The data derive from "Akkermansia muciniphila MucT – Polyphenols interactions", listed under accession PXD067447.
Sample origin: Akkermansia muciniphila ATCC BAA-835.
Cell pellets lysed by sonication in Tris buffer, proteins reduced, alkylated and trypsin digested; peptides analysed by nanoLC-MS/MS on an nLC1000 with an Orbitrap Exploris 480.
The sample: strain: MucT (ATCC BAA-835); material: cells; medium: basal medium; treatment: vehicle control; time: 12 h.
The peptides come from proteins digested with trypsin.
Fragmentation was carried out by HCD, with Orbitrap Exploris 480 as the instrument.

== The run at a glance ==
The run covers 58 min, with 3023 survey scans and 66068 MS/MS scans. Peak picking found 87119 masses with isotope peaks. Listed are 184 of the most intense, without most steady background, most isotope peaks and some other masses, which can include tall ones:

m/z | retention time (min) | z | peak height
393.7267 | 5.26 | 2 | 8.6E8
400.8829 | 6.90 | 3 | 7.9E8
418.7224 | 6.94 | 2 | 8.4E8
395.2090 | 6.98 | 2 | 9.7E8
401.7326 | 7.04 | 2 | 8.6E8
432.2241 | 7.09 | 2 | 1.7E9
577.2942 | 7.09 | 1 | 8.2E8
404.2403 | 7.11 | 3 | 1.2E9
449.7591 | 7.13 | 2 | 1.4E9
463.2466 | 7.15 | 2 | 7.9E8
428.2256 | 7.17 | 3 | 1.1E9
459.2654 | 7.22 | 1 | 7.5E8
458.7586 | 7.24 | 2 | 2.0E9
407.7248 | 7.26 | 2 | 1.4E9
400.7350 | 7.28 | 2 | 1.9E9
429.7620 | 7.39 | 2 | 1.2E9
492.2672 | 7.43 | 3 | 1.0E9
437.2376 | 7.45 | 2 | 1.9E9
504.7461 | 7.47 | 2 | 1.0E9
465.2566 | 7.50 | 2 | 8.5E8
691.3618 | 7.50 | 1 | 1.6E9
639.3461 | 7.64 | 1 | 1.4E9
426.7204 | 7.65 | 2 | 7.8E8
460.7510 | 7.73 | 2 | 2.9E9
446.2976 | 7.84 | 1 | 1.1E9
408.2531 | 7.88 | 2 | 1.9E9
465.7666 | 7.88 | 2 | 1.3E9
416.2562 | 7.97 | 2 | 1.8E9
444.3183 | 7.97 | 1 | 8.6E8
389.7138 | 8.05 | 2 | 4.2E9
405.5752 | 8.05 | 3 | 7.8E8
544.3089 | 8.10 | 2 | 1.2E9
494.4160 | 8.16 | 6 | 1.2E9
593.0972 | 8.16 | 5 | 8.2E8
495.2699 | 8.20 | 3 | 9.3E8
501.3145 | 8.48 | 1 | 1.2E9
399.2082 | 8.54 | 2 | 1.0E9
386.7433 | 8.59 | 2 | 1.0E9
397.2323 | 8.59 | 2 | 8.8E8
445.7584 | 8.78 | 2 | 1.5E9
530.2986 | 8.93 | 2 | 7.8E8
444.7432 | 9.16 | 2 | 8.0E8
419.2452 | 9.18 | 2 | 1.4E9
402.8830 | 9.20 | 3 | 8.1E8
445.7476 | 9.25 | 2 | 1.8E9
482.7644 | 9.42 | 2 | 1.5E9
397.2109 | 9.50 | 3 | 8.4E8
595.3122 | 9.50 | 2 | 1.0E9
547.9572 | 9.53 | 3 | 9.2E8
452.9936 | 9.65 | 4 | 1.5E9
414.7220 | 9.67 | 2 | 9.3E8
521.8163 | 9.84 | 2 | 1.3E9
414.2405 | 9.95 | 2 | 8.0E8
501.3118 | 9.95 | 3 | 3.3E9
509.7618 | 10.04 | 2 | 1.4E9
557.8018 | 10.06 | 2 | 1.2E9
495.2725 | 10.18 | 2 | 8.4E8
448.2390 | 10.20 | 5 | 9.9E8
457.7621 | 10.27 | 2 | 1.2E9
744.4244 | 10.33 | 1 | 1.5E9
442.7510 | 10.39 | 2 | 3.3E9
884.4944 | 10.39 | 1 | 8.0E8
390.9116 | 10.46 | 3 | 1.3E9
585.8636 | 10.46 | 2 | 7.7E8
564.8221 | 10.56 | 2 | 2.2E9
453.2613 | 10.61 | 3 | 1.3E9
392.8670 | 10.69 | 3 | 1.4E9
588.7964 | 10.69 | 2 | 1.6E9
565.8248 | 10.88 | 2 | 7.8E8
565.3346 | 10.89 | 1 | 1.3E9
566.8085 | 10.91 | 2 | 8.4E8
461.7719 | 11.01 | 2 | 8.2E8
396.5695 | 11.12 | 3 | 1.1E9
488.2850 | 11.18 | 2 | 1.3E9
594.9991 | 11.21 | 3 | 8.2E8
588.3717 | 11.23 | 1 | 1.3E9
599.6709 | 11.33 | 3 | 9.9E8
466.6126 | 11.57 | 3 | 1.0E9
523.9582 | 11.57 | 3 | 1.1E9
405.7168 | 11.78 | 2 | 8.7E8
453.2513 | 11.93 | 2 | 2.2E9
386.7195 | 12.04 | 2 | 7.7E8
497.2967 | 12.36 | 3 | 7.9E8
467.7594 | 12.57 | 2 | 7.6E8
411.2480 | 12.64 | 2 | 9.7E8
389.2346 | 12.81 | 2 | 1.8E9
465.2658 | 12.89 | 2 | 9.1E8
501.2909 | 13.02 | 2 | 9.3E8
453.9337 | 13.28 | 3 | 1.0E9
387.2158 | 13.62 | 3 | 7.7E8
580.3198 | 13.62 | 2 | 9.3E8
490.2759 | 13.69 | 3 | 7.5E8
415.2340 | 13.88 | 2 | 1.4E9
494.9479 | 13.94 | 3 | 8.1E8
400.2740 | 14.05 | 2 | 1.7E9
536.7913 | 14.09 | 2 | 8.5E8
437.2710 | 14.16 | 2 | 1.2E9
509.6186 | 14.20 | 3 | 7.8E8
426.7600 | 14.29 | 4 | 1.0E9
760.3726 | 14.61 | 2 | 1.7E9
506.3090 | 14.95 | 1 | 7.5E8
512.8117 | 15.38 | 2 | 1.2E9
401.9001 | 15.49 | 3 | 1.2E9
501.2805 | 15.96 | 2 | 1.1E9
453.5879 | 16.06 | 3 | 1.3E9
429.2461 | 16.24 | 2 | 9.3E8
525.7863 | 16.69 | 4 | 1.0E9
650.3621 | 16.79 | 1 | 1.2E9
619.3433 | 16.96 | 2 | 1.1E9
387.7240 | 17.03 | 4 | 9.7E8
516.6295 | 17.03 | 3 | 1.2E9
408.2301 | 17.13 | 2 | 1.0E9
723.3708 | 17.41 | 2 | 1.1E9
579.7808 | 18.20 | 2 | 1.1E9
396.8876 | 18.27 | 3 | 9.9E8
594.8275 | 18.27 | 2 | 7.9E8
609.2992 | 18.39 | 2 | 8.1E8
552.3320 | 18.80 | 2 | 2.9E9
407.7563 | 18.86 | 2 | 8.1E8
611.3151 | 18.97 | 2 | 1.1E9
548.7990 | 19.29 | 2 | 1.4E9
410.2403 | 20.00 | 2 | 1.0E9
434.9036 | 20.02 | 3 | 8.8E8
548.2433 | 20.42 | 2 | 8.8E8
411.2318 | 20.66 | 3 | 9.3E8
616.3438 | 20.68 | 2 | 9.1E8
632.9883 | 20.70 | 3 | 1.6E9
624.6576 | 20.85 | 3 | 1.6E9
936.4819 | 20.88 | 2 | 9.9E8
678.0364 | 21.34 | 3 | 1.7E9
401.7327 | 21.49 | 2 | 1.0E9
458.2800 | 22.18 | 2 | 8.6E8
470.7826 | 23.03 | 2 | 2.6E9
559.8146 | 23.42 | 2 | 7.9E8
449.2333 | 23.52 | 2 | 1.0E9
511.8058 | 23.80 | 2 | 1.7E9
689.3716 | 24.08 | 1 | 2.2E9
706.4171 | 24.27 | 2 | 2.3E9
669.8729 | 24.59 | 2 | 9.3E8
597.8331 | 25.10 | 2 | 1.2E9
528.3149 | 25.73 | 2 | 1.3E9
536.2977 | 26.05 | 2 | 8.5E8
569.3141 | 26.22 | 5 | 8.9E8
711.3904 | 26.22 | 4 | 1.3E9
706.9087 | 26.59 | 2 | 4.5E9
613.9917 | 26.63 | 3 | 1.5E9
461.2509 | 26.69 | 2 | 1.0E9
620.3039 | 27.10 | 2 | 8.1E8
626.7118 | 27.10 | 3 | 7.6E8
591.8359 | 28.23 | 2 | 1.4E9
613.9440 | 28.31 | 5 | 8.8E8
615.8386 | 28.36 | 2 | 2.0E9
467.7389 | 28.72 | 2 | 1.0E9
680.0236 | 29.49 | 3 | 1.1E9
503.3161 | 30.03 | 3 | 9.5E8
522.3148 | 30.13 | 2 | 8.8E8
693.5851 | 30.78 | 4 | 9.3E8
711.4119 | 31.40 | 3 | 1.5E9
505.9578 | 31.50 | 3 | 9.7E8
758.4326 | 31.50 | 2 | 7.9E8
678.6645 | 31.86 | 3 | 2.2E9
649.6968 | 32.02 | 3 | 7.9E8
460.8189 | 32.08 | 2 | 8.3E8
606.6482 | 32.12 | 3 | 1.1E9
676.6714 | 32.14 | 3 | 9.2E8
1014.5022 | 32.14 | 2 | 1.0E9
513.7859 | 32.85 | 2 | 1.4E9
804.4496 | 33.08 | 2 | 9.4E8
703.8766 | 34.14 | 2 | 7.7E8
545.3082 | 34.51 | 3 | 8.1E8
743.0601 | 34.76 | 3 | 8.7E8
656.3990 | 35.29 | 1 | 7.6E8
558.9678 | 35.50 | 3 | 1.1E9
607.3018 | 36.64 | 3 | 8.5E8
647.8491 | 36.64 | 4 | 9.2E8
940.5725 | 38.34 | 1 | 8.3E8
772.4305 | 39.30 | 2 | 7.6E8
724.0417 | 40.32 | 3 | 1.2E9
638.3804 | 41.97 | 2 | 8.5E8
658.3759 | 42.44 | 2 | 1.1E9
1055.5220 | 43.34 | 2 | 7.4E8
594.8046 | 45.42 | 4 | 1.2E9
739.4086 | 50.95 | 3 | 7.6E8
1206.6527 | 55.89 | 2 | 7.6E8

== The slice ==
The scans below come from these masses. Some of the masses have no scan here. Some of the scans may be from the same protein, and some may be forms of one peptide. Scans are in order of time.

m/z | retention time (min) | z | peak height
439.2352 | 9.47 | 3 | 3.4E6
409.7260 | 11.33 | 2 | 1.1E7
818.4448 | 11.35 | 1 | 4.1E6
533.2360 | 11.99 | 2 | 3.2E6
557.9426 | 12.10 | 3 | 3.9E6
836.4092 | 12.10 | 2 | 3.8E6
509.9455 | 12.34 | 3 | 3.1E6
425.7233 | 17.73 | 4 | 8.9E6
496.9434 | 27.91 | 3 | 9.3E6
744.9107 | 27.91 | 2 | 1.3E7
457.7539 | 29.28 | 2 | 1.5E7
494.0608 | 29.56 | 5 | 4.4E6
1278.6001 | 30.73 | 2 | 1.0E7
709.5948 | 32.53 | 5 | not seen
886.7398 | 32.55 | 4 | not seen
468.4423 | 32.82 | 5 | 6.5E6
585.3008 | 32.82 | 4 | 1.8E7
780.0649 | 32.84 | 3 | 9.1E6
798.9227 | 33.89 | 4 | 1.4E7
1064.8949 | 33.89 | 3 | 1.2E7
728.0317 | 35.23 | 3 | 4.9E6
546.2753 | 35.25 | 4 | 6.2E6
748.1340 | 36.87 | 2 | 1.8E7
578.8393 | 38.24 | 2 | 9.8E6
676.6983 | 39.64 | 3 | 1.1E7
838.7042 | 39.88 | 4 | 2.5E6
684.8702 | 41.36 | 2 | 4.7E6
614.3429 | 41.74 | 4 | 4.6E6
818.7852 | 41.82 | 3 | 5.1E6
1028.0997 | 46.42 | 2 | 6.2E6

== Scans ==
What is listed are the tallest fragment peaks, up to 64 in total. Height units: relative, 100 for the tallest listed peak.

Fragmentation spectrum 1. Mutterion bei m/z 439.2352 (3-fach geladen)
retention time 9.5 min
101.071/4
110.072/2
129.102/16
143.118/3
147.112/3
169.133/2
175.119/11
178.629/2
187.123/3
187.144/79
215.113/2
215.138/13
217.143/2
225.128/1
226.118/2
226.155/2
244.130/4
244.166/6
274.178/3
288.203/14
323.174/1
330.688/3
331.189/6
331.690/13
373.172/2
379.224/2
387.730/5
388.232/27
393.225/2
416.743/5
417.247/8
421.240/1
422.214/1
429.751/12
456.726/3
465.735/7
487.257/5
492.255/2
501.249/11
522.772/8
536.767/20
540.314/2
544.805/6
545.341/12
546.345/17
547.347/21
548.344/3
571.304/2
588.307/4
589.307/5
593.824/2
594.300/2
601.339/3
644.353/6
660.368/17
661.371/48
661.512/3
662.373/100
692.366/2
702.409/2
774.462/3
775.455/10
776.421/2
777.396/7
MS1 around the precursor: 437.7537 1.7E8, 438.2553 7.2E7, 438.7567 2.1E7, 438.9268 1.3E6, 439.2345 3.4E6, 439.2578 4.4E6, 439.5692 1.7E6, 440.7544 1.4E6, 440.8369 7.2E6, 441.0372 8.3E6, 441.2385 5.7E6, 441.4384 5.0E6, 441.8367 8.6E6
Peak assignments: 147.112 y1, 244.166 y2, 601.339 y6, 465.735 b7(2+), 501.249 b8(2+), 536.767 b9(2+), 129.102 y1-18, 226.155 y2-18, 456.726 b7-18(2+)
Sequences that fit:
* RRDTWNTAAPK, probability 0.75
Protein: YD repeat protein (Amuc_1143, B2UR84), if the peptide is right

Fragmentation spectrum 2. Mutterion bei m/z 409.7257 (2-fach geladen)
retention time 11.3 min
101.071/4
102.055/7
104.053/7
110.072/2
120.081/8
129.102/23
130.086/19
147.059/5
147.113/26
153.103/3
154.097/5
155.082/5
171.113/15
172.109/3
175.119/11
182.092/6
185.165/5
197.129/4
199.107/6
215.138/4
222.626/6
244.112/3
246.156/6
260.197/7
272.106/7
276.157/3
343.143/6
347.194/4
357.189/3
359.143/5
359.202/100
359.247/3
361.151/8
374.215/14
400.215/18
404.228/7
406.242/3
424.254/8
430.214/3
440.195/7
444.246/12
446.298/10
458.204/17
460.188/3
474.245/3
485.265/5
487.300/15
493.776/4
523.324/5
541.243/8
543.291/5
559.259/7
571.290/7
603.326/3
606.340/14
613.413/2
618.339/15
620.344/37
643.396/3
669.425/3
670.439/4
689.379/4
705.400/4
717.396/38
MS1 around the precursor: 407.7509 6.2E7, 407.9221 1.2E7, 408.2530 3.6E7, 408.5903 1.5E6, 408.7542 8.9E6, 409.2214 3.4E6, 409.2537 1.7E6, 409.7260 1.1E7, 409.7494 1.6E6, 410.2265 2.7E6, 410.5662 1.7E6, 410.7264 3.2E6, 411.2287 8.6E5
Peak assignments: 147.113 y1, 260.197 y2, 446.298 y4, 620.344 y5, 717.396 y6, 359.202 y6(2+), 199.107 b2, 460.188 b4, 559.259 b5, 129.102 y1-18, 130.086 y1-17, 215.138 y4-17(2+), 541.243 b5-18, 171.113 a2, 244.112 int. PC(pam)-28, 272.106 int. PC(pam), 343.143 int. C(pam)SV-18, 361.151 int. C(pam)SV, 458.204 int. PC(pam)SV, 571.290 int. PC(pam)SVI
Sequences that fit:
* TPC(pam)SVIK, probability 0.90
Protein: alpha-L-fucosidase (Amuc_0010, B2UL68)

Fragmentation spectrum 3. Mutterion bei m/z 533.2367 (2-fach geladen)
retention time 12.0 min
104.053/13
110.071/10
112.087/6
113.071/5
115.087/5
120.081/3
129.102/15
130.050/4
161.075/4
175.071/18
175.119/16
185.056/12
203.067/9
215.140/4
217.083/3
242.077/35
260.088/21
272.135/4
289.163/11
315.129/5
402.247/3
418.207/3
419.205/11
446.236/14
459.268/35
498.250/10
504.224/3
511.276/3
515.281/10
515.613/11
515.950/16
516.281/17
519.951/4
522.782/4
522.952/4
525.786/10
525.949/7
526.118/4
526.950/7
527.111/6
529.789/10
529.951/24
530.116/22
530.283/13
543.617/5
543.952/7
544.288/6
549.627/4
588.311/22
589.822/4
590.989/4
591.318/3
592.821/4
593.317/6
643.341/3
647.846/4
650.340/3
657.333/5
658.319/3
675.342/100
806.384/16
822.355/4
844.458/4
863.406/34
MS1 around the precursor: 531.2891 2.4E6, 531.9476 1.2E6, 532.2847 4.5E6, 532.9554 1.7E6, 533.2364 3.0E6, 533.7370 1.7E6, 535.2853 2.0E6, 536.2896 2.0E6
Peak assignments: 175.119 y1, 289.163 y2, 402.247 y3, 459.268 y4, 588.311 y5, 675.342 y6, 806.384 y7, 863.406 y8, 203.067 b2, 260.088 b3, 272.135 y2-17, 657.333 y6-18, 658.319 y6-17, 185.056 b2-18, 242.077 b3-18, 175.071 a2, 217.083 int. SE, 104.053 imm(M), 112.087 imm(R-17)
Sequences that fit:
* DSGMSEGINR, probability 0.99
Protein: Glycosyl transferase family 2 (Amuc_1581, B2ULL4)

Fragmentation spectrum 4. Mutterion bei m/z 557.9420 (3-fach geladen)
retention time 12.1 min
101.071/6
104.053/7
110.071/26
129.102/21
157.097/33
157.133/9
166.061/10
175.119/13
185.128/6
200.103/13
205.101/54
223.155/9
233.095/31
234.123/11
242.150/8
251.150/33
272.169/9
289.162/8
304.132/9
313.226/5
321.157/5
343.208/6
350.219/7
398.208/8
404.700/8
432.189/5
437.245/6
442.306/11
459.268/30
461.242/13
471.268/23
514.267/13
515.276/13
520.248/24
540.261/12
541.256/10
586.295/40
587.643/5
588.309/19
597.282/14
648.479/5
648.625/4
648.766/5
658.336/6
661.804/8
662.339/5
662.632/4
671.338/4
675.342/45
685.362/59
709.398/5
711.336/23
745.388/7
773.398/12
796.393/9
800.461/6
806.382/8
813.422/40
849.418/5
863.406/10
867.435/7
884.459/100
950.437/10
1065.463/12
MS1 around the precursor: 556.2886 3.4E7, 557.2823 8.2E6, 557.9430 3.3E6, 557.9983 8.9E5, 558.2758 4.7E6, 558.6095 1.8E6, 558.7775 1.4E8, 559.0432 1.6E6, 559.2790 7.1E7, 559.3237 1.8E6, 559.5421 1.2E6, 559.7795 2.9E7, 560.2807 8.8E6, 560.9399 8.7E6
Against scan 3, this peptide measures about 606.35 Da heavier. Shared peaks include scan 3's y1, y2, y4, y5, y6, y7 and y8.
Peak assignments: 175.119 y1, 289.162 y2, 459.268 y4, 588.309 y5, 675.342 y6, 806.382 y7, 863.406 y8, 950.437 y9, 1065.463 y10, 597.282 y11(2+), 661.804 y12(2+), 711.336 y13(2+), 520.248 y14(3+), 251.150 b2, 350.219 b3, 849.418 b8-17, 223.155 a2, 104.053 imm(M), 110.071 imm(H)
Sequences that fit:
* LHVEKDSGMSEGINR, probability 0.99
Protein: Glycosyl transferase family 2 (Amuc_1581, B2ULL4)
Likely interfering peptide: TMAQVDQAPR (2+), giving 233.095 b2, 272.169 y2, 304.132 b3, 343.208 y3, 432.189 b4, 471.268 y4, 586.295 y5, 685.362 y6, 813.422 y7, 884.459 y8

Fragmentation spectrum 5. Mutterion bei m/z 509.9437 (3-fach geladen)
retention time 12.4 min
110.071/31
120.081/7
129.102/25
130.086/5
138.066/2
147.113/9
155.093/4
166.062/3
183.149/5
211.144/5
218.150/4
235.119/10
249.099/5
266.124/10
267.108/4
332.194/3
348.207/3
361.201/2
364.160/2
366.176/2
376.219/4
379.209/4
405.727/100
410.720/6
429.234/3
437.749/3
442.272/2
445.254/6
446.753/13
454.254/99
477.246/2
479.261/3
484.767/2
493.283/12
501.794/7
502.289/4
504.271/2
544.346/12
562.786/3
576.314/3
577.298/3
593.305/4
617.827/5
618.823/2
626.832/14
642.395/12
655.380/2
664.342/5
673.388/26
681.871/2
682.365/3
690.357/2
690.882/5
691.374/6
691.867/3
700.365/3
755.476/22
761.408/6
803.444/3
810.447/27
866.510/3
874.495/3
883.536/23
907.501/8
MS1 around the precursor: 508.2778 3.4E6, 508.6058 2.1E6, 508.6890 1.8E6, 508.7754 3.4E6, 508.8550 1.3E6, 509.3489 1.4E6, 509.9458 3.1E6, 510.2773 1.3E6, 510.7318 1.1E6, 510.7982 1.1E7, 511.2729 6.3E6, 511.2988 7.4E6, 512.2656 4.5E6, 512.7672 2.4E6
Peak assignments: -
Sequences that fit: unknown
Seems to contain ions of: IPHEVLNAK (2+), giving 147.113 y1, 211.144 b2, 218.150 y2, 332.194 y3, 477.246 b4, 544.346 y5, 576.314 b5, 673.388 y6, 803.444 b7, 810.447 y7, 907.501 y8

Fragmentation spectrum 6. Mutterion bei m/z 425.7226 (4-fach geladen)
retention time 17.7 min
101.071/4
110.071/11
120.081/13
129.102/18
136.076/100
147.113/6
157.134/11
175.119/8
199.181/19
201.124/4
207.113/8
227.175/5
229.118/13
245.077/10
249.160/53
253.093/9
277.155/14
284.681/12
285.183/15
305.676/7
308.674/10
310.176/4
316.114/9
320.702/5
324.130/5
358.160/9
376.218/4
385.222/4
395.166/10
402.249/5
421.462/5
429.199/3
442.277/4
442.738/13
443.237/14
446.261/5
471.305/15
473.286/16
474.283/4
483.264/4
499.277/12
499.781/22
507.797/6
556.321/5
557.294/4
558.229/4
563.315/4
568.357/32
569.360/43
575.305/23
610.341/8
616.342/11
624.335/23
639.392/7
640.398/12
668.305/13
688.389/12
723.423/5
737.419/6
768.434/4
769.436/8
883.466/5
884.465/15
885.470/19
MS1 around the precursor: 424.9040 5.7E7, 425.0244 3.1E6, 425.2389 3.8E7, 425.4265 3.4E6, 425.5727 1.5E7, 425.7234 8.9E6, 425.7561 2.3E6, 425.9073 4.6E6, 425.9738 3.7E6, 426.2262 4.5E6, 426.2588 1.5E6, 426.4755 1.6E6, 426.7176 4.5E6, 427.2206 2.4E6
Peak assignments: 175.119 y1, 402.249 y3, 473.286 y4, 610.341 y5, 305.676 y5(2+), 723.423 y6, 507.797 y8(2+), 483.264 y12(3+), 253.093 b2, 324.130 b3, 395.166 b4, 558.229 b5, 385.222 y3-17, 499.277 y8-17(2+), 563.315 y9-17(2+), 421.462 p-17(4+), 101.071 imm(Q), 110.071 imm(H), 136.076 imm(Y)
Sequences that fit:
* DHAAYQKYLHAQVR, probability 0.99
Protein: alpha-L-fucosidase (Amuc_0010, B2UL68)
Likely interfering peptide: YLIDEAPPAKR (3+), giving 277.155 b2, 471.305 y4, 568.357 y5, 639.392 y6, 768.434 y7, 883.466 y8

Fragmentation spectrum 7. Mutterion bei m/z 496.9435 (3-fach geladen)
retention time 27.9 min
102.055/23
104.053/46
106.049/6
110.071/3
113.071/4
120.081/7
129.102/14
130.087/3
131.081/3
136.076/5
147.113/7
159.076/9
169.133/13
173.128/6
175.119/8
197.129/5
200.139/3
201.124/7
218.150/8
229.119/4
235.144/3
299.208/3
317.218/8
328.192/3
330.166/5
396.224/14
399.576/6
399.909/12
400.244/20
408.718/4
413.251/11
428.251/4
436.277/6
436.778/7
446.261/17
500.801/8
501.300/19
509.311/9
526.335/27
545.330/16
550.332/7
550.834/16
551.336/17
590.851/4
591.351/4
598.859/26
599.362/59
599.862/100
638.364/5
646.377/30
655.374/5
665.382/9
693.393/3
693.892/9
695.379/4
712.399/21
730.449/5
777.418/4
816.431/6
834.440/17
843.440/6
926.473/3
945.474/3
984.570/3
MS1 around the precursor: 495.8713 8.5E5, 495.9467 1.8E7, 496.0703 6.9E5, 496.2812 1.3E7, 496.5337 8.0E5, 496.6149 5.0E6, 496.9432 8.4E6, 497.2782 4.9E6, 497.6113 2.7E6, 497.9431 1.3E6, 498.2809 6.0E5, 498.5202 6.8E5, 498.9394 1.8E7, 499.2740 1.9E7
Peak assignments: 147.113 y1, 218.150 y2, 317.218 y3, 446.261 y4, 545.330 y5, 646.377 y6, 777.418 y7, 834.440 y8, 299.208 b3, 413.251 b4, 526.335 b5, 655.374 b6, 328.192 b6(2+), 712.399 b7, 843.440 b8, 129.102 y1-18, 130.087 y1-17, 200.139 y2-18, 201.124 y2-17, 428.251 y4-18, 816.431 y8-18, 408.718 y8-18(2+), 945.474 y9-18, 396.224 b4-17, 509.311 b5-17, 695.379 b7-17, 926.473 b9-18, 330.166 int. TVE, 102.055 imm(E), 104.053 imm(M)
Sequences that fit:
* KGINLEGMTVEVAK, probability 0.99
Protein: OsmC family protein (Amuc_0342, B2UMX5)

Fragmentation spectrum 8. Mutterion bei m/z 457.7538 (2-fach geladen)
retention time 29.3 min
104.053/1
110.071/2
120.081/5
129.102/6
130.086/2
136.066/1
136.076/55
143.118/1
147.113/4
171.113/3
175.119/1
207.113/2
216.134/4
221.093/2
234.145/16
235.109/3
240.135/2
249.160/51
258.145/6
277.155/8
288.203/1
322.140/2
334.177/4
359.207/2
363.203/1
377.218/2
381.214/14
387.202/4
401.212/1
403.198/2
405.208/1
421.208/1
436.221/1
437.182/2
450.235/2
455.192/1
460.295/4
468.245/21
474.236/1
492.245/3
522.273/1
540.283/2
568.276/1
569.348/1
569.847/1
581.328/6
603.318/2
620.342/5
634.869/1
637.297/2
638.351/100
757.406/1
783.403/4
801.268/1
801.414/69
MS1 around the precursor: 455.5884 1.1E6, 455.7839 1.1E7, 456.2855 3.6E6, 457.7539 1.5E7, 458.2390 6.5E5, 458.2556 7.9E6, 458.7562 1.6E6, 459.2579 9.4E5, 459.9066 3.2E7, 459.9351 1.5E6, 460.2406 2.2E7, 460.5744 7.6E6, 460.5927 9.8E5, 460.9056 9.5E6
Peak assignments: 147.113 y1, 234.145 y2, 381.214 y3, 468.245 y4, 581.328 y5, 638.351 y6, 801.414 y7, 401.212 y7(2+), 277.155 b2, 334.177 b3, 129.102 y1-18, 130.086 y1-17, 216.134 y2-18, 363.203 y3-18, 450.235 y4-18, 620.342 y6-18, 783.403 y7-18, 249.160 a2, 143.118 int. GL-28, 171.113 int. GL, 207.113 int. SF-28, 221.093 int. YG, 235.109 int. SF, 240.135 int. GLS-18, 258.145 int. GLS, 322.140 int. SFS, 421.208 int. YGLS, 120.081 imm(F), 136.076 imm(Y)
Sequences that fit:
* IYGLSFSK, probability 0.99
Protein: Glycosyl transferase family 2 (Amuc_1581, B2ULL4)

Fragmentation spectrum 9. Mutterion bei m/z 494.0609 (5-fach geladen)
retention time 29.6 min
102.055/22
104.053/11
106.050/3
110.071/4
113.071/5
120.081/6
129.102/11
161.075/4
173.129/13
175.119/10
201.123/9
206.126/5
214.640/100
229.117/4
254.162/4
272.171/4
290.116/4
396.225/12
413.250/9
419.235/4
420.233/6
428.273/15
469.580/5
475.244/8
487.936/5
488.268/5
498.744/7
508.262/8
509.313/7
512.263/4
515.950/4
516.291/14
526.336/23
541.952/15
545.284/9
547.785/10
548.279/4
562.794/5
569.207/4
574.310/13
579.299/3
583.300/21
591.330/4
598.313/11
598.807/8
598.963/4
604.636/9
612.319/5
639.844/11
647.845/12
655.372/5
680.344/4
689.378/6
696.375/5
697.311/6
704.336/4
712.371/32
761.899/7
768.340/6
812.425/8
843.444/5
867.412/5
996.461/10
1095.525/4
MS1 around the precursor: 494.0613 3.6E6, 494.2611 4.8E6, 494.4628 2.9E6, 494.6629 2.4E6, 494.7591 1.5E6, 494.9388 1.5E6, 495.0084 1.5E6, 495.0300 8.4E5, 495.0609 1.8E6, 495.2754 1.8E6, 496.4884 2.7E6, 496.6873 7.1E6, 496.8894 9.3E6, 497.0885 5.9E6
Compared with scan 7, this peptide measures about 977.46 Da heavier. The peaks in common include scan 7's b4, b5, b6 and b8.
Peak assignments: 175.119 y1, 428.273 y3, 214.640 y3(2+), 498.744 y8(2+), 562.794 y9(2+), 598.313 y10(2+), 647.845 y11(2+), 712.371 y12(2+), 475.244 y12(3+), 761.899 y13(2+), 508.262 y13(3+), 812.425 y14(2+), 541.952 y14(3+), 604.636 y16(3+), 413.250 b4, 526.336 b5, 655.372 b6, 843.444 b8, 680.344 b19(3+), 206.126 y3-17(2+), 396.225 b4-17, 509.313 b5-17, 173.129 int. TV-28, 201.123 int. TV, 229.117 int. VE, 254.162 int. PR, 290.116 int. GMT, 102.055 imm(E), 104.053 imm(M), 110.071 imm(H)
Sequences that fit:
* KGINLEGMTVEVAKHMNADPRR, probability 0.99
Protein: OsmC family protein (Amuc_0342, B2UMX5)

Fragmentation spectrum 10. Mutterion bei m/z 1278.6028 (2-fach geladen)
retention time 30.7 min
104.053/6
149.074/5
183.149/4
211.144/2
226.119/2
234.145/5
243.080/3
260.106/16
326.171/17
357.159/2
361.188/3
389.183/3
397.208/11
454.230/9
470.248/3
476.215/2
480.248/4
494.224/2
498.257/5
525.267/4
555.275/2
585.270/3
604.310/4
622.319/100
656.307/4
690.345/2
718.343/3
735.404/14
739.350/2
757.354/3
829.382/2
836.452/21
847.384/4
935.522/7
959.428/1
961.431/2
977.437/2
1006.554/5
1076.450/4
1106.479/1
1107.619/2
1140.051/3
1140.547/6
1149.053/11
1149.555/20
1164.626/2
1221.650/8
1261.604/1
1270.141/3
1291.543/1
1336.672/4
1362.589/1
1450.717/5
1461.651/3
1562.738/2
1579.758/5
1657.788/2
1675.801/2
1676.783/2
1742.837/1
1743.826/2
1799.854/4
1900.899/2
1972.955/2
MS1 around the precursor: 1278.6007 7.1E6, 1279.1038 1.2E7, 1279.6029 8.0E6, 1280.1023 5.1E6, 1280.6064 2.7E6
Peak assignments: 234.145 y2, 397.208 y3, 454.230 y4, 525.267 y5, 622.319 y6, 735.404 y7, 836.452 y8, 935.522 y9, 1006.554 y10, 1164.626 y12, 1221.650 y13, 1336.672 y14, 1450.717 y15, 1579.758 y16, 1742.837 y17, 1799.854 y18, 1900.899 y19, 1149.053 y23(2+), 260.106 b2, 357.159 b3, 470.248 b4, 585.270 b5, 656.307 b6, 757.354 b7, 977.437 b9, 1106.479 b10, 604.310 y6-18, 1562.738 y16-17, 1140.051 y23-18(2+), 1140.547 y23-17(2+), 243.080 b2-17, 739.350 b7-18, 959.428 b9-18, 183.149 int. PL-28, 211.144 int. PL, 226.119 int. QP, 326.171 int. PLD, 389.183 int. PAGY, 476.215 int. PAGYS, 498.257 int. PLDAT, 555.275 int. PLDATG, 104.053 imm(M), 1149.555 y23(2+) iso1, 1743.826 y17 iso1
Sequences that fit:
* MQPLDATGYENDGGTAVTLPAGYSK, probability 0.99
Protein: alpha-L-fucosidase (Amuc_0010, B2UL68)

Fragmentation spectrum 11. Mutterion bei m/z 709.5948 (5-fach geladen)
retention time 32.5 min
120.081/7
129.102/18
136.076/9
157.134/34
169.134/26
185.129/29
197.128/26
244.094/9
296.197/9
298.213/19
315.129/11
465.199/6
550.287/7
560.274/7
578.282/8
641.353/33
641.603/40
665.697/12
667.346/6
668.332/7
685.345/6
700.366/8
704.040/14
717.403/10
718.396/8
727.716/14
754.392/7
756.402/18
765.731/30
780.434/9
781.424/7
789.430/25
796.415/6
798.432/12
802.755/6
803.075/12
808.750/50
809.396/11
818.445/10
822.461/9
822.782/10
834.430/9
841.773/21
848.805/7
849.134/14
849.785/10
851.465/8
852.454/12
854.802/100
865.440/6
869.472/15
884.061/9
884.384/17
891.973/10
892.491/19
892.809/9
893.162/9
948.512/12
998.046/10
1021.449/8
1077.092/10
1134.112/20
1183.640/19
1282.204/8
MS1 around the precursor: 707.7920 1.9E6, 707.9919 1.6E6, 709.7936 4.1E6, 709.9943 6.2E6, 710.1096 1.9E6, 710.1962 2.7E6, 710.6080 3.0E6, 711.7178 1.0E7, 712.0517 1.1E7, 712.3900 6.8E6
Peak assignments: 717.403 y6, 818.445 y7, 754.392 y13(2+), 891.973 y15(2+), 948.512 y16(2+), 998.046 y17(2+), 665.697 y17(3+), 1077.092 y19(2+), 718.396 y19(3+), 1134.112 y20(2+), 756.402 y20(3+), 1183.640 y21(2+), 789.430 y21(3+), 822.461 y22(3+), 854.802 y23(3+), 892.491 y24(3+), 185.129 b2, 298.213 b3, 798.432 b8, 869.472 b9, 129.102 y1-18, 700.366 y6-17, 780.434 b8-18, 781.424 b8-17, 851.465 b9-18, 852.454 b9-17, 157.134 a2, 169.134 int. PV-28, 197.128 int. PV, 296.197 int. PVV, 120.081 imm(F)
Sequences that fit:
* ALLLGDNTALPVVNGTVLFKAHEHSKTPC(pam)SVIK, probability 0.35
Protein: alpha-L-fucosidase (Amuc_0010, B2UL68), if the peptide is right

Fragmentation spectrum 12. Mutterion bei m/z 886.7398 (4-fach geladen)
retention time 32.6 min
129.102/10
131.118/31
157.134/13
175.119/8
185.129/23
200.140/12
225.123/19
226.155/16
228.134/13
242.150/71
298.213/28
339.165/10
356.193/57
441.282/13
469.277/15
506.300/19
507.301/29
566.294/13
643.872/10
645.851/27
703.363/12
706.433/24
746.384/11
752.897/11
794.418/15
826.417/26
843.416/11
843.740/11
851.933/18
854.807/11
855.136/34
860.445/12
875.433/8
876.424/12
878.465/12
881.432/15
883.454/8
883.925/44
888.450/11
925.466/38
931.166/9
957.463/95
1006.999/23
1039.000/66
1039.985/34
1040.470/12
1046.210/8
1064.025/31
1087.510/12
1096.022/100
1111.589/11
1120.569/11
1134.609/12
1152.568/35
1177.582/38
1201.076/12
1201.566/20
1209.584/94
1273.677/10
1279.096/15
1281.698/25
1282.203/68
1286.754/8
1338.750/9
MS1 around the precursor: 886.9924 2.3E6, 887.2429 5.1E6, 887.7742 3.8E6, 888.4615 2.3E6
Peak assignments: -
Sequences that fit: unknown

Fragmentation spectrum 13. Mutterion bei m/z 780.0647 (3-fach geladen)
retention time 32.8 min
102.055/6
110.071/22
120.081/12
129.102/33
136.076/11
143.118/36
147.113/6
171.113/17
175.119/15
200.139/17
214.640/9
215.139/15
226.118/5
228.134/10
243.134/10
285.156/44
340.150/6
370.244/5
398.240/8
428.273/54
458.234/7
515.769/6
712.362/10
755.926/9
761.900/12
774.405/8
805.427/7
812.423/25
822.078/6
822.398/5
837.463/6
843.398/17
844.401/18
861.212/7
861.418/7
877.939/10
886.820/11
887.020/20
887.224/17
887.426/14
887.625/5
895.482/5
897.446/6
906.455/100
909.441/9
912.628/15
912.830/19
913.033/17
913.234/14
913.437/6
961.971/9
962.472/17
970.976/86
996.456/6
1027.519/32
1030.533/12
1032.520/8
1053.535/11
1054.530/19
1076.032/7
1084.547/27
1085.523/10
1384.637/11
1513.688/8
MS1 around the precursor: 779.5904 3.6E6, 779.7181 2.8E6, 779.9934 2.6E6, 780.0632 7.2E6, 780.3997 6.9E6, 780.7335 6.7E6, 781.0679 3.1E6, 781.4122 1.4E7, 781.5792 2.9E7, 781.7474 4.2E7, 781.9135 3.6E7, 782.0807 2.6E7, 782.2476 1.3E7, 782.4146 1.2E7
Relative to scan 9, this peptide measures about 128.10 Da lighter. Shared peaks include scan 9's y1, y3, y3(2+), y12(2+), y13(2+) and y14(2+). Moved by the same mass: scan 9's b4 to 285.156 (b3 here), b5 to 398.240 (b4 here).
Peak assignments: 175.119 y1, 428.273 y3, 214.640 y3(2+), 712.362 y12(2+), 761.900 y13(2+), 812.423 y14(2+), 877.939 y15(2+), 906.455 y16(2+), 970.976 y17(2+), 1027.519 y18(2+), 1084.547 y19(2+), 171.113 b2, 285.156 b3, 398.240 b4, 961.971 y17-18(2+), 1076.032 y19-17(2+), 897.446 b9-18, 143.118 a2, 370.244 a4, 200.139 int. AK, 215.139 int. LE-28, 228.134 int. IN, 243.134 int. LE, 102.055 imm(E), 110.071 imm(H), 962.472 y17-18(2+) iso1
Sequences that fit:
* GINLEGMTVEVAKHMNADPRR, probability 0.99
Protein: OsmC family protein (Amuc_0342, B2UMX5)

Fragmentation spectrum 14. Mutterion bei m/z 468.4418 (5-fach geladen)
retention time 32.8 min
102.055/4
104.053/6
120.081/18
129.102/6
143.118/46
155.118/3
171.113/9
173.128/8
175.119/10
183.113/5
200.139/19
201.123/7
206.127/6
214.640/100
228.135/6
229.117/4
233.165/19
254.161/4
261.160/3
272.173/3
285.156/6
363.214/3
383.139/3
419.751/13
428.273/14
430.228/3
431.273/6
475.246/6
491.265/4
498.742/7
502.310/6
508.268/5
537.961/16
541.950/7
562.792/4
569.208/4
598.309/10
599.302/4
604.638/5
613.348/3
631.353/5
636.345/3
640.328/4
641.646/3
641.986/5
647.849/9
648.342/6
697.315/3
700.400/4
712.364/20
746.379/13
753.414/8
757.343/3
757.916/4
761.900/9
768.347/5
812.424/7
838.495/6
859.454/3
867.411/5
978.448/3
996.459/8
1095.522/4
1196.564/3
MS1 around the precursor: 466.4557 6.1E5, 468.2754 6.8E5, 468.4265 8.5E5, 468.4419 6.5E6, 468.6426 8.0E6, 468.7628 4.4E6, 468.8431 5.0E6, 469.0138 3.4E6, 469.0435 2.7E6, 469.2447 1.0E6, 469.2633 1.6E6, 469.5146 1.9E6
Same neutral mass as scan 13, in a different charge state and at about the same time. Shared peaks include scan 13's b2, b3, y1, y3, y3(2+), y12(2+), y13(2+) and y14(2+).
Peak assignments: 175.119 y1, 428.273 y3, 214.640 y3(2+), 498.742 y8(2+), 562.792 y9(2+), 598.309 y10(2+), 647.849 y11(2+), 712.364 y12(2+), 475.246 y12(3+), 761.900 y13(2+), 508.268 y13(3+), 812.424 y14(2+), 541.950 y14(3+), 604.638 y16(3+), 171.113 b2, 285.156 b3, 599.302 b17(3+), 206.127 y3-17(2+), 143.118 a2, 173.128 int. TV-28, 183.113 int. TV-18, 200.139 int. AK, 201.123 int. TV, 228.135 int. IN, 229.117 int. VE, 254.161 int. PR, 102.055 imm(E), 104.053 imm(M)
Sequences that fit:
* GINLEGMTVEVAKHMNADPRR, probability 0.99
Protein: OsmC family protein (Amuc_0342, B2UMX5)

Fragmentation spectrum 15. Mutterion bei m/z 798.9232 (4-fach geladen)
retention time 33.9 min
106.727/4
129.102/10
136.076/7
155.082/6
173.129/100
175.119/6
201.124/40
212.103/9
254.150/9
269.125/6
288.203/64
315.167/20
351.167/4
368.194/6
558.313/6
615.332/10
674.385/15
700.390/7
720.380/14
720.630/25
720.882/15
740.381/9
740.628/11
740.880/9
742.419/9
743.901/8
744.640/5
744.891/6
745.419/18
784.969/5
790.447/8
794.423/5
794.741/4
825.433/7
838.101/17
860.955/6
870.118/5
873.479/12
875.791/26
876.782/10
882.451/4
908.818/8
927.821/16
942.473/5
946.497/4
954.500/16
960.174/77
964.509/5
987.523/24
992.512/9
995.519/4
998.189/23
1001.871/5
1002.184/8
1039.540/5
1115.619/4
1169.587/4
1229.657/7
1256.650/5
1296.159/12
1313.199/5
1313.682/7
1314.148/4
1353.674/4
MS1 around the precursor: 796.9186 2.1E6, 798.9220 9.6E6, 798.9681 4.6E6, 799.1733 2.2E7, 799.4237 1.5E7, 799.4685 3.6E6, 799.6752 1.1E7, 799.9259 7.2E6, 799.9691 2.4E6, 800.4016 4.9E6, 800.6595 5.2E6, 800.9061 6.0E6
Peak assignments: 175.119 y1, 288.203 y2, 674.385 y6, 745.419 y7, 873.479 y8, 987.523 y9, 1115.619 y10, 558.313 y10(2+), 1229.657 y11, 615.332 y11(2+), 700.390 y13(2+), 743.901 y14(2+), 825.433 y15(2+), 860.955 y16(2+), 794.423 y21(3+), 1256.650 y22(2+), 838.101 y22(3+), 1313.199 y23(2+), 875.791 y23(3+), 908.818 y24(3+), 927.821 y25(3+), 960.174 y26(3+), 720.380 y26(4+), 998.189 y27(3+), 201.124 b2, 315.167 b3, 1039.540 b19(2+), 173.129 a2, 155.082 int. PG, 212.103 int. NP, 254.150 int. PGV, 269.125 int. NPG, 368.194 int. NPGV, 136.076 imm(Y), 720.630 y26(4+) iso1, 720.882 y26(4+) iso2
Sequences that fit:
* SINPGVIMNNRLYAYSGLNKNQAGTLDLR, probability 0.99
Protein: alpha-L-fucosidase (Amuc_0010, B2UL68)

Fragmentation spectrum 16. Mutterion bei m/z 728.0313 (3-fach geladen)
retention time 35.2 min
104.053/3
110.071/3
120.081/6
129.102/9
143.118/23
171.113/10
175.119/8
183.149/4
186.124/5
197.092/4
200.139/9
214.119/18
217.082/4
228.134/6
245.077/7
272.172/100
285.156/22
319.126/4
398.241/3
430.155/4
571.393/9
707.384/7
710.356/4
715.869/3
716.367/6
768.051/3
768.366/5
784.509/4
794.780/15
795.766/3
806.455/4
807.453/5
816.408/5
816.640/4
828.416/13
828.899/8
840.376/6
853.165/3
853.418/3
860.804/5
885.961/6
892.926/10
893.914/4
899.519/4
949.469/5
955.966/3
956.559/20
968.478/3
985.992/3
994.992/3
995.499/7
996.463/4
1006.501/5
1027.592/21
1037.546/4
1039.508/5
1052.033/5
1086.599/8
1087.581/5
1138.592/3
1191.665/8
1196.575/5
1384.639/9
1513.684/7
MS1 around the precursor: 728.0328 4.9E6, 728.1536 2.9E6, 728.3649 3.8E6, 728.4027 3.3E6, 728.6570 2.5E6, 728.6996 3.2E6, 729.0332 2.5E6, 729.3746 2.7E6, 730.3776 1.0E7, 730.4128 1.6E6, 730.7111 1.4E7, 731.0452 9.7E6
Relative to scan 13, this peptide measures about 156.10 Da lighter. Recurring here: that scan's b2, b3, b4 and y1. Shifted by that mass, divided by the ion's charge: that scan's y3 to 272.172 (y2 here), y16(2+) to 828.416 (y15(2+) here), y17(2+) to 892.926 (y16(2+) here), y18(2+) to 949.469 (y17(2+) here), y19(2+) to 1006.501 (y18(2+) here).
Peak assignments: 175.119 y1, 272.172 y2, 840.376 y7, 968.478 y8, 1039.508 y9, 1138.592 y10, 828.416 y15(2+), 892.926 y16(2+), 949.469 y17(2+), 1006.501 y18(2+), 171.113 b2, 285.156 b3, 398.241 b4, 816.408 b8, 955.966 b18(2+), 995.499 b19-18(2+), 143.118 a2, 200.139 int. AK, 228.134 int. IN, 104.053 imm(M), 110.071 imm(H)
Sequences that fit:
* GINLEGMTVEVAKHMNADPR, probability 0.99
Protein: OsmC family protein (Amuc_0342, B2UMX5)

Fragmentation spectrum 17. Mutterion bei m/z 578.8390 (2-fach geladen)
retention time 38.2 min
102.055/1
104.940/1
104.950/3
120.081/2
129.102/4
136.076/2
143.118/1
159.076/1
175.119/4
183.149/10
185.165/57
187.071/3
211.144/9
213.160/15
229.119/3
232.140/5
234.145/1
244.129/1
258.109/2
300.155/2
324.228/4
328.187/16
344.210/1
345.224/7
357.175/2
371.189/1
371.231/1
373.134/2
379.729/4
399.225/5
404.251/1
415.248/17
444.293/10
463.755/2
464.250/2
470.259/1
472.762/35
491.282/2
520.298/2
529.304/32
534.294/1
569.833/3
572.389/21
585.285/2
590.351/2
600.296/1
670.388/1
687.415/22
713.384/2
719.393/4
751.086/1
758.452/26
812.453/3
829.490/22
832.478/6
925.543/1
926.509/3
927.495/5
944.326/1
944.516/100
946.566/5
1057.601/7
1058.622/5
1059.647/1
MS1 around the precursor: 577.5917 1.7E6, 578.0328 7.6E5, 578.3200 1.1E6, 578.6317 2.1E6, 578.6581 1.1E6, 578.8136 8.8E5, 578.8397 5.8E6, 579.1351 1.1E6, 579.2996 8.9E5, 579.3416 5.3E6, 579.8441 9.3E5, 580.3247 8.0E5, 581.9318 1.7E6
Peak assignments: 175.119 y1, 232.140 y2, 345.224 y3, 444.293 y4, 944.516 y8, 472.762 y8(2+), 213.160 b2, 713.384 b6, 812.453 b7, 925.543 b8, 926.509 y8-18, 927.495 y8-17, 463.755 y8-18(2+), 464.250 y8-17(2+), 185.165 a2, 569.833 p-18(2+), 328.187 int. DVL
Sequences that fit:
* IVRQTDVLGR, probability 0.65
Protein: YD repeat protein (Amuc_1143, B2UR84), if the peptide is right

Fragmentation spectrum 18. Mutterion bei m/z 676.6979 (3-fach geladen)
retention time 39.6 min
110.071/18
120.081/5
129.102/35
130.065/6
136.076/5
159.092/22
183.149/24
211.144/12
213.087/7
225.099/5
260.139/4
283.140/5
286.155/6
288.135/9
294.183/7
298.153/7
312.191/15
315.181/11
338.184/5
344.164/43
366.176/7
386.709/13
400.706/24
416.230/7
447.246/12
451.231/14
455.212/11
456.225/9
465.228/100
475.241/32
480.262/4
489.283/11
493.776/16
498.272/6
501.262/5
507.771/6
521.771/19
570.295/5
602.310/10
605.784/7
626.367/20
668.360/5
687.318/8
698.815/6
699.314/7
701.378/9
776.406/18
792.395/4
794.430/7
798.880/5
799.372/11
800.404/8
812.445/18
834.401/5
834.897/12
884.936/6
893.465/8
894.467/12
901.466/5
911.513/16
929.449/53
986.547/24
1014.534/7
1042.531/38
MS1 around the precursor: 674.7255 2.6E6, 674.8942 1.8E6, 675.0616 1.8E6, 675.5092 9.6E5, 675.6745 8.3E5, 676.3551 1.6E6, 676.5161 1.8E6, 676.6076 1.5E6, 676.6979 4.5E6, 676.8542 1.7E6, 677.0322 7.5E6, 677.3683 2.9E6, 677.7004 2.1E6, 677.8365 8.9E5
Peak assignments: 489.283 y4, 776.406 y6, 986.547 y8, 493.776 y8(2+), 225.099 b2, 338.184 b3, 475.241 b4, 687.318 b6, 344.164 b6(2+), 800.404 b7, 400.706 b7(2+), 929.449 b8, 465.228 b8(2+), 1042.531 b9, 521.771 b9(2+), 570.295 b10(2+), 456.225 b8-18(2+), 668.360 b12-18(2+), 447.246 a4, 1014.534 p(2+), 183.149 int. IP-28, 211.144 int. IP, 213.087 int. PD, 260.139 int. TW-28, 286.155 int. WV, 288.135 int. TW, 294.183 int. PIT-18, 312.191 int. PIT, 315.181 int. WK, 416.230 int. TWK, 455.212 int. PDIE, 498.272 int. PITW, 501.262 int. WKW, 602.310 int. TWKW, 626.367 int. PITWK, 812.445 int. PITWKW, 110.071 imm(H), 159.092 imm(W)
Sequences that fit:
* HSLHPDIEIPITWKWVG, probability 0.99
Protein: OsmC family protein (Amuc_0342, B2UMX5)

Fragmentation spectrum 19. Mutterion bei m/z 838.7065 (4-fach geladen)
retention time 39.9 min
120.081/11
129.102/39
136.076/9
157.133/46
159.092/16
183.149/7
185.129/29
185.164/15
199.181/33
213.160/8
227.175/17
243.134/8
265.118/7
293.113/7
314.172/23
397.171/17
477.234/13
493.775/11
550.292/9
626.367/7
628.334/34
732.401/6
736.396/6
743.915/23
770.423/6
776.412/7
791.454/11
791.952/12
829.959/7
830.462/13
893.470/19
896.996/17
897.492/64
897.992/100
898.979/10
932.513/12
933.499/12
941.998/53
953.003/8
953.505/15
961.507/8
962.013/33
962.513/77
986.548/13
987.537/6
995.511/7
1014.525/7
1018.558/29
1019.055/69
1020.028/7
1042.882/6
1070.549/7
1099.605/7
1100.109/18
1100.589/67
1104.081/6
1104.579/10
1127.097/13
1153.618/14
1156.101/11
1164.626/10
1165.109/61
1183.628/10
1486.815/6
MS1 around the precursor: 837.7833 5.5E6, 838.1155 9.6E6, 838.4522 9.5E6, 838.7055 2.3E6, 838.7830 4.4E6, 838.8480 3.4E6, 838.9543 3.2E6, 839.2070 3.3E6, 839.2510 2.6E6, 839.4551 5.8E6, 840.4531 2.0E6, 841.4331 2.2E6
Peak assignments: 776.412 y6, 986.548 y8, 493.775 y8(2+), 1014.525 y17(2+), 227.175 b2, 1127.097 b20(2+), 1183.628 b21(2+), 199.181 a2, 159.092 imm(W)
Sequences that fit:
* LLEQAALSC(pam)PVKHSLHPDIEIPITWKWVG, probability 0.30
Protein: OsmC family protein (Amuc_0342, B2UMX5), if the peptide is right

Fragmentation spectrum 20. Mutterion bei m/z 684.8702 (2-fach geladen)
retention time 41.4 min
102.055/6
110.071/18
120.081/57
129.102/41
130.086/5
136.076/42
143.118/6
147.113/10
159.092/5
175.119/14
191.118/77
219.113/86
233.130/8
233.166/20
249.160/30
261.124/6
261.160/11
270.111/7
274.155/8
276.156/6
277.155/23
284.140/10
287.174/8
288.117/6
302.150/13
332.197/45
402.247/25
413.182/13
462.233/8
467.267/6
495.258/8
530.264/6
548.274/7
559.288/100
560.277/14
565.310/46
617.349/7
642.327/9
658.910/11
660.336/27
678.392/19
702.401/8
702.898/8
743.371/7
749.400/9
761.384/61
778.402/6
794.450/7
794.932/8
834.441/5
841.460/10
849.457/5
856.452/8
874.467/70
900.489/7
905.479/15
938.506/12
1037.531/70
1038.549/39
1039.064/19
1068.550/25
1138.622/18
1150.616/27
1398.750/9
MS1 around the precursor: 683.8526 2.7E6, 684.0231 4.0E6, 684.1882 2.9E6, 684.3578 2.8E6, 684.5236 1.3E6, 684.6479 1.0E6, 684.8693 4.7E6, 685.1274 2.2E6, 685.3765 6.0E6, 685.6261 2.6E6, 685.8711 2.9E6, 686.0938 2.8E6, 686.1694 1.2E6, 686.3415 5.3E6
Peak assignments: 147.113 y1, 276.156 y2, 462.233 y3, 559.288 y4, 660.336 y5, 761.384 y6, 874.467 y7, 1037.531 y8, 1150.616 y9, 219.113 b2, 332.197 b3, 495.258 b4, 129.102 y1-18, 130.086 y1-17, 642.327 y5-18, 743.371 y6-18, 856.452 y7-18, 191.118 a2, 467.267 a4, 249.160 int. LY-28, 277.155 int. LY, 284.140 int. PW, 413.182 int. PWE, 102.055 imm(E), 120.081 imm(F), 136.076 imm(Y), 159.092 imm(W)
Sequences that fit:
* AFLYLTTPWEK, probability 0.90
Protein: Glycosyl transferase family 2 (Amuc_1581, B2ULL4)
Likely interfering peptide: LFGTEIPNEKRIEASLPYIYGIGR (4+), giving 175.119 y1, 261.160 b2, 402.247 y4, 548.274 b5, 565.310 y5, 678.392 y6, 841.460 y7, 938.506 y8, 1138.622 y10

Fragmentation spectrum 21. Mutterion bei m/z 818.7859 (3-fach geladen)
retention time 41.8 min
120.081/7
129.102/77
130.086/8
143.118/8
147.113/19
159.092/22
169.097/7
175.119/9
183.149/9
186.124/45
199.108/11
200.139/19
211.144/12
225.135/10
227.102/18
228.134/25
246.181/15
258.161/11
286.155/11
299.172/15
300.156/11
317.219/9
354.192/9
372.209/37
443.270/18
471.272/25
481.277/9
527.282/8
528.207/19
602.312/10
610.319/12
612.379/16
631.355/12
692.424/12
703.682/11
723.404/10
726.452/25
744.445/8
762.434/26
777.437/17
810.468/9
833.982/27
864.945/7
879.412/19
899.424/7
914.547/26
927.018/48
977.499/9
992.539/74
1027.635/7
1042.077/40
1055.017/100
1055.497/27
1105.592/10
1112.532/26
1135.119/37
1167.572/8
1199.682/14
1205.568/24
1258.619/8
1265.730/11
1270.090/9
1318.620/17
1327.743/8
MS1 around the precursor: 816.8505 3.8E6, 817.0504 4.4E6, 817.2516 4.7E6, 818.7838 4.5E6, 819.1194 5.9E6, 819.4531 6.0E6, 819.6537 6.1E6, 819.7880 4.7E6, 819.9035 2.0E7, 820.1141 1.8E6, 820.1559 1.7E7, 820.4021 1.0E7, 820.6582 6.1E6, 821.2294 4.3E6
Peak assignments: 147.113 y1, 246.181 y2, 317.219 y3, 726.452 y8, 612.379 y12(2+), 777.437 y15(2+), 833.982 y16(2+), 927.018 y17(2+), 992.539 y18(2+), 1042.077 y19(2+), 1135.119 y20(2+), 186.124 b2, 471.272 b4, 602.312 b5, 864.945 b14(2+), 977.499 b17(2+), 129.102 y1-18, 130.086 y1-17, 169.097 b2-17, 354.192 b3-18, 183.149 int. LP-28, 200.139 int. LN-28, 211.144 int. LP, 228.134 int. LN, 258.161 int. WV-28, 286.155 int. WV, 481.277 int. PGALAA, 159.092 imm(W)
Sequences that fit:
* GKWVMWLNTDDRLLPGALAAVK, probability 0.99
Protein: Glycosyl transferase family 2 (Amuc_1581, B2ULL4)

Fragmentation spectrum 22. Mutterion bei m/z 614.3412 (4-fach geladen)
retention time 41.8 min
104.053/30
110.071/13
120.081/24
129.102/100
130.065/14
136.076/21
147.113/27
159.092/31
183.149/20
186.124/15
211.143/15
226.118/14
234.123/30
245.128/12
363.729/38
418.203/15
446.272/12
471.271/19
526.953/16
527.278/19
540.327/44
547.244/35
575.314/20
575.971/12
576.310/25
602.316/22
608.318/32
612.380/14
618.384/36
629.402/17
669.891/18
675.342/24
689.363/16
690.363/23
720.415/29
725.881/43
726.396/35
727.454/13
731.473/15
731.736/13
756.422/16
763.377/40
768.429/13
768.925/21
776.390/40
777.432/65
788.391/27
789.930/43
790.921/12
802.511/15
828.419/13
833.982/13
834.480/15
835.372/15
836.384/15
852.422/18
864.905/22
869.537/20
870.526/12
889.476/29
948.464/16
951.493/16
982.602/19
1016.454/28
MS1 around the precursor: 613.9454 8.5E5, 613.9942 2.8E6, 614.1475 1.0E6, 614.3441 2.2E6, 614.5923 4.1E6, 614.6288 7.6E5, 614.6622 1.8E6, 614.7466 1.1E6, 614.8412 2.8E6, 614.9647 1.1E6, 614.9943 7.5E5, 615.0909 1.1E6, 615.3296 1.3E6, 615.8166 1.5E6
The same neutral mass as scan 21, in a different charge state and at about the same time. The peaks in common include scan 21's b2, b4, b5, y1, y12(2+), y15(2+) and y16(2+).
Peak assignments: 147.113 y1, 629.402 y7, 363.729 y8(2+), 612.380 y12(2+), 669.891 y13(2+), 720.415 y14(2+), 777.432 y15(2+), 833.982 y16(2+), 186.124 b2, 471.271 b4, 602.316 b5, 788.391 b6, 129.102 y1-18, 768.429 y15-18(2+), 768.925 y15-17(2+), 226.118 int. PGA, 104.053 imm(M), 159.092 imm(W), 834.480 y16(2+) iso1
Sequences that fit:
* GKWVMWLNTDDRLLPGALAAVK, probability 0.99
Protein: Glycosyl transferase family 2 (Amuc_1581, B2ULL4)
Likely interfering peptide: NFKAEVYVLTKEEGGR (3+), giving 418.203 y4, 547.244 y5, 675.342 y6, 689.363 b6, 776.390 y7, 852.422 b7, 889.476 y8, 951.493 b8

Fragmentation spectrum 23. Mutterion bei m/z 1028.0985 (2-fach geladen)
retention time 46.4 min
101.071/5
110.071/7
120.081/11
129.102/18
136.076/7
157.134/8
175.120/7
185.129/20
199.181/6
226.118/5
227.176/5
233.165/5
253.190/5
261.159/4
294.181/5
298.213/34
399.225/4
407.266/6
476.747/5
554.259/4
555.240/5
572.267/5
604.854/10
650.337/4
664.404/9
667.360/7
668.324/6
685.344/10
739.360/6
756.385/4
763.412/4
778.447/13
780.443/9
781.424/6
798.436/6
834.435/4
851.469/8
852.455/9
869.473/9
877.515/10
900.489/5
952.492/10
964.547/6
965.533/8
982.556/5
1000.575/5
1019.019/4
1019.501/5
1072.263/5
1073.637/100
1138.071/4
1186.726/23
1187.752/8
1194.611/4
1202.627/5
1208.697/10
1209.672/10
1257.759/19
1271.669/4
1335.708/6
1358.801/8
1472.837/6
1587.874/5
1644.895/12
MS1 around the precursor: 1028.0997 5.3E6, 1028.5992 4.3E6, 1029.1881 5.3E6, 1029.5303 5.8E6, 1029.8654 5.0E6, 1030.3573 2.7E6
Peak assignments: 294.181 y2, 407.266 y3, 664.404 y6, 778.447 y7, 877.515 y8, 1073.637 y10, 1186.726 y11, 1257.759 y12, 1358.801 y13, 1472.837 y14, 1587.874 y15, 1644.895 y16, 185.129 b2, 298.213 b3, 798.436 b8, 869.473 b9, 982.556 b10, 129.102 y1-18, 851.469 b9-18, 964.547 b10-18, 965.533 b10-17, 157.134 a2, 199.181 int. LL-28, 227.176 int. LL, 233.165 int. LF-28, 261.159 int. LF, 399.225 int. LLGD, 120.081 imm(F)
Sequences that fit:
* ALLLGDNTALPVVNGTVLFK, probability 0.99
Protein: alpha-L-fucosidase (Amuc_0010, B2UL68)

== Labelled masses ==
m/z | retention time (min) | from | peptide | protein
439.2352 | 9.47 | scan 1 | RRDTWNTAAPK (uncertain) | YD repeat protein (B2UR84), if the peptide is right
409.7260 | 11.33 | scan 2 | TPC(pam)SVIK | alpha-L-fucosidase (B2UL68)
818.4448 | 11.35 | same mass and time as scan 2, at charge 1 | TPC(pam)SVIK | alpha-L-fucosidase (B2UL68)
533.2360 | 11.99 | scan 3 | DSGMSEGINR | Glycosyl transferase family 2 (B2ULL4)
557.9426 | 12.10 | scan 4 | LHVEKDSGMSEGINR | Glycosyl transferase family 2 (B2ULL4)
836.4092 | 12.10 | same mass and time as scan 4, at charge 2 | LHVEKDSGMSEGINR | Glycosyl transferase family 2 (B2ULL4)
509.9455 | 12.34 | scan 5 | unlabelled | -
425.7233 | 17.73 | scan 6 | DHAAYQKYLHAQVR | alpha-L-fucosidase (B2UL68)
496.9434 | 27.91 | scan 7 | KGINLEGMTVEVAK | OsmC family protein (B2UMX5)
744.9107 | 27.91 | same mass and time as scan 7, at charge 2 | KGINLEGMTVEVAK | OsmC family protein (B2UMX5)
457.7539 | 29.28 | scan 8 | IYGLSFSK | Glycosyl transferase family 2 (B2ULL4)
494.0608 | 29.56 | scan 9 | KGINLEGMTVEVAKHMNADPRR | OsmC family protein (B2UMX5)
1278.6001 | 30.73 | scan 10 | MQPLDATGYENDGGTAVTLPAGYSK | alpha-L-fucosidase (B2UL68)
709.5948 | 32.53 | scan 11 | ALLLGDNTALPVVNGTVLFKAHEHSKTPC(pam)SVIK (only a guess) | alpha-L-fucosidase (B2UL68), if the peptide is right
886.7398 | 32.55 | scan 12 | unlabelled | -
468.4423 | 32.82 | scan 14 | GINLEGMTVEVAKHMNADPRR | OsmC family protein (B2UMX5)
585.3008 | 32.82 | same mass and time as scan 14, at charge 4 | GINLEGMTVEVAKHMNADPRR | OsmC family protein (B2UMX5)
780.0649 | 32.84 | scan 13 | GINLEGMTVEVAKHMNADPRR | OsmC family protein (B2UMX5)
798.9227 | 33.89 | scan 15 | SINPGVIMNNRLYAYSGLNKNQAGTLDLR | alpha-L-fucosidase (B2UL68)
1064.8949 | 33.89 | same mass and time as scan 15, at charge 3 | SINPGVIMNNRLYAYSGLNKNQAGTLDLR | alpha-L-fucosidase (B2UL68)
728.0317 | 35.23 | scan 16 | GINLEGMTVEVAKHMNADPR | OsmC family protein (B2UMX5)
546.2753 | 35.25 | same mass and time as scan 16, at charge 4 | GINLEGMTVEVAKHMNADPR | OsmC family protein (B2UMX5)
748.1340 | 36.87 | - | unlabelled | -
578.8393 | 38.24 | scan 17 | IVRQTDVLGR (uncertain) | YD repeat protein (B2UR84), if the peptide is right
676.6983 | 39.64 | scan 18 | HSLHPDIEIPITWKWVG | OsmC family protein (B2UMX5)
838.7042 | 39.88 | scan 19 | LLEQAALSC(pam)PVKHSLHPDIEIPITWKWVG (only a guess) | OsmC family protein (B2UMX5), if the peptide is right
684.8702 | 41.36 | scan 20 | AFLYLTTPWEK | Glycosyl transferase family 2 (B2ULL4)
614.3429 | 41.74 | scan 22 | GKWVMWLNTDDRLLPGALAAVK | Glycosyl transferase family 2 (B2ULL4)
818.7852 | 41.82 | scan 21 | GKWVMWLNTDDRLLPGALAAVK | Glycosyl transferase family 2 (B2ULL4)
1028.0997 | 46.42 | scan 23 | ALLLGDNTALPVVNGTVLFK | alpha-L-fucosidase (B2UL68)

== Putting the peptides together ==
- Scans 2, 6, 10, 15 and 23: 5 peptides of alpha-L-fucosidase (Amuc_0010, B2UL68). These scans cover residues 251-264, 302-330, 478-522 and 529-535 of its 538 residues. Scan 11 may belong here too.
- Scans 3, 4, 8, 20, 21 and 22: 5 peptides of Glycosyl transferase family 2 (Amuc_1581, B2ULL4). These scans cover residues 60-74, 81-102, 236-243 and 263-273 of its 273 residues.
- Scans 7, 9, 13, 14, 16 and 18: 5 peptides of OsmC family protein (Amuc_0342, B2UMX5). These scans cover residues 65-86 and 119-135 of its 135 residues. Scan 19 may belong here too.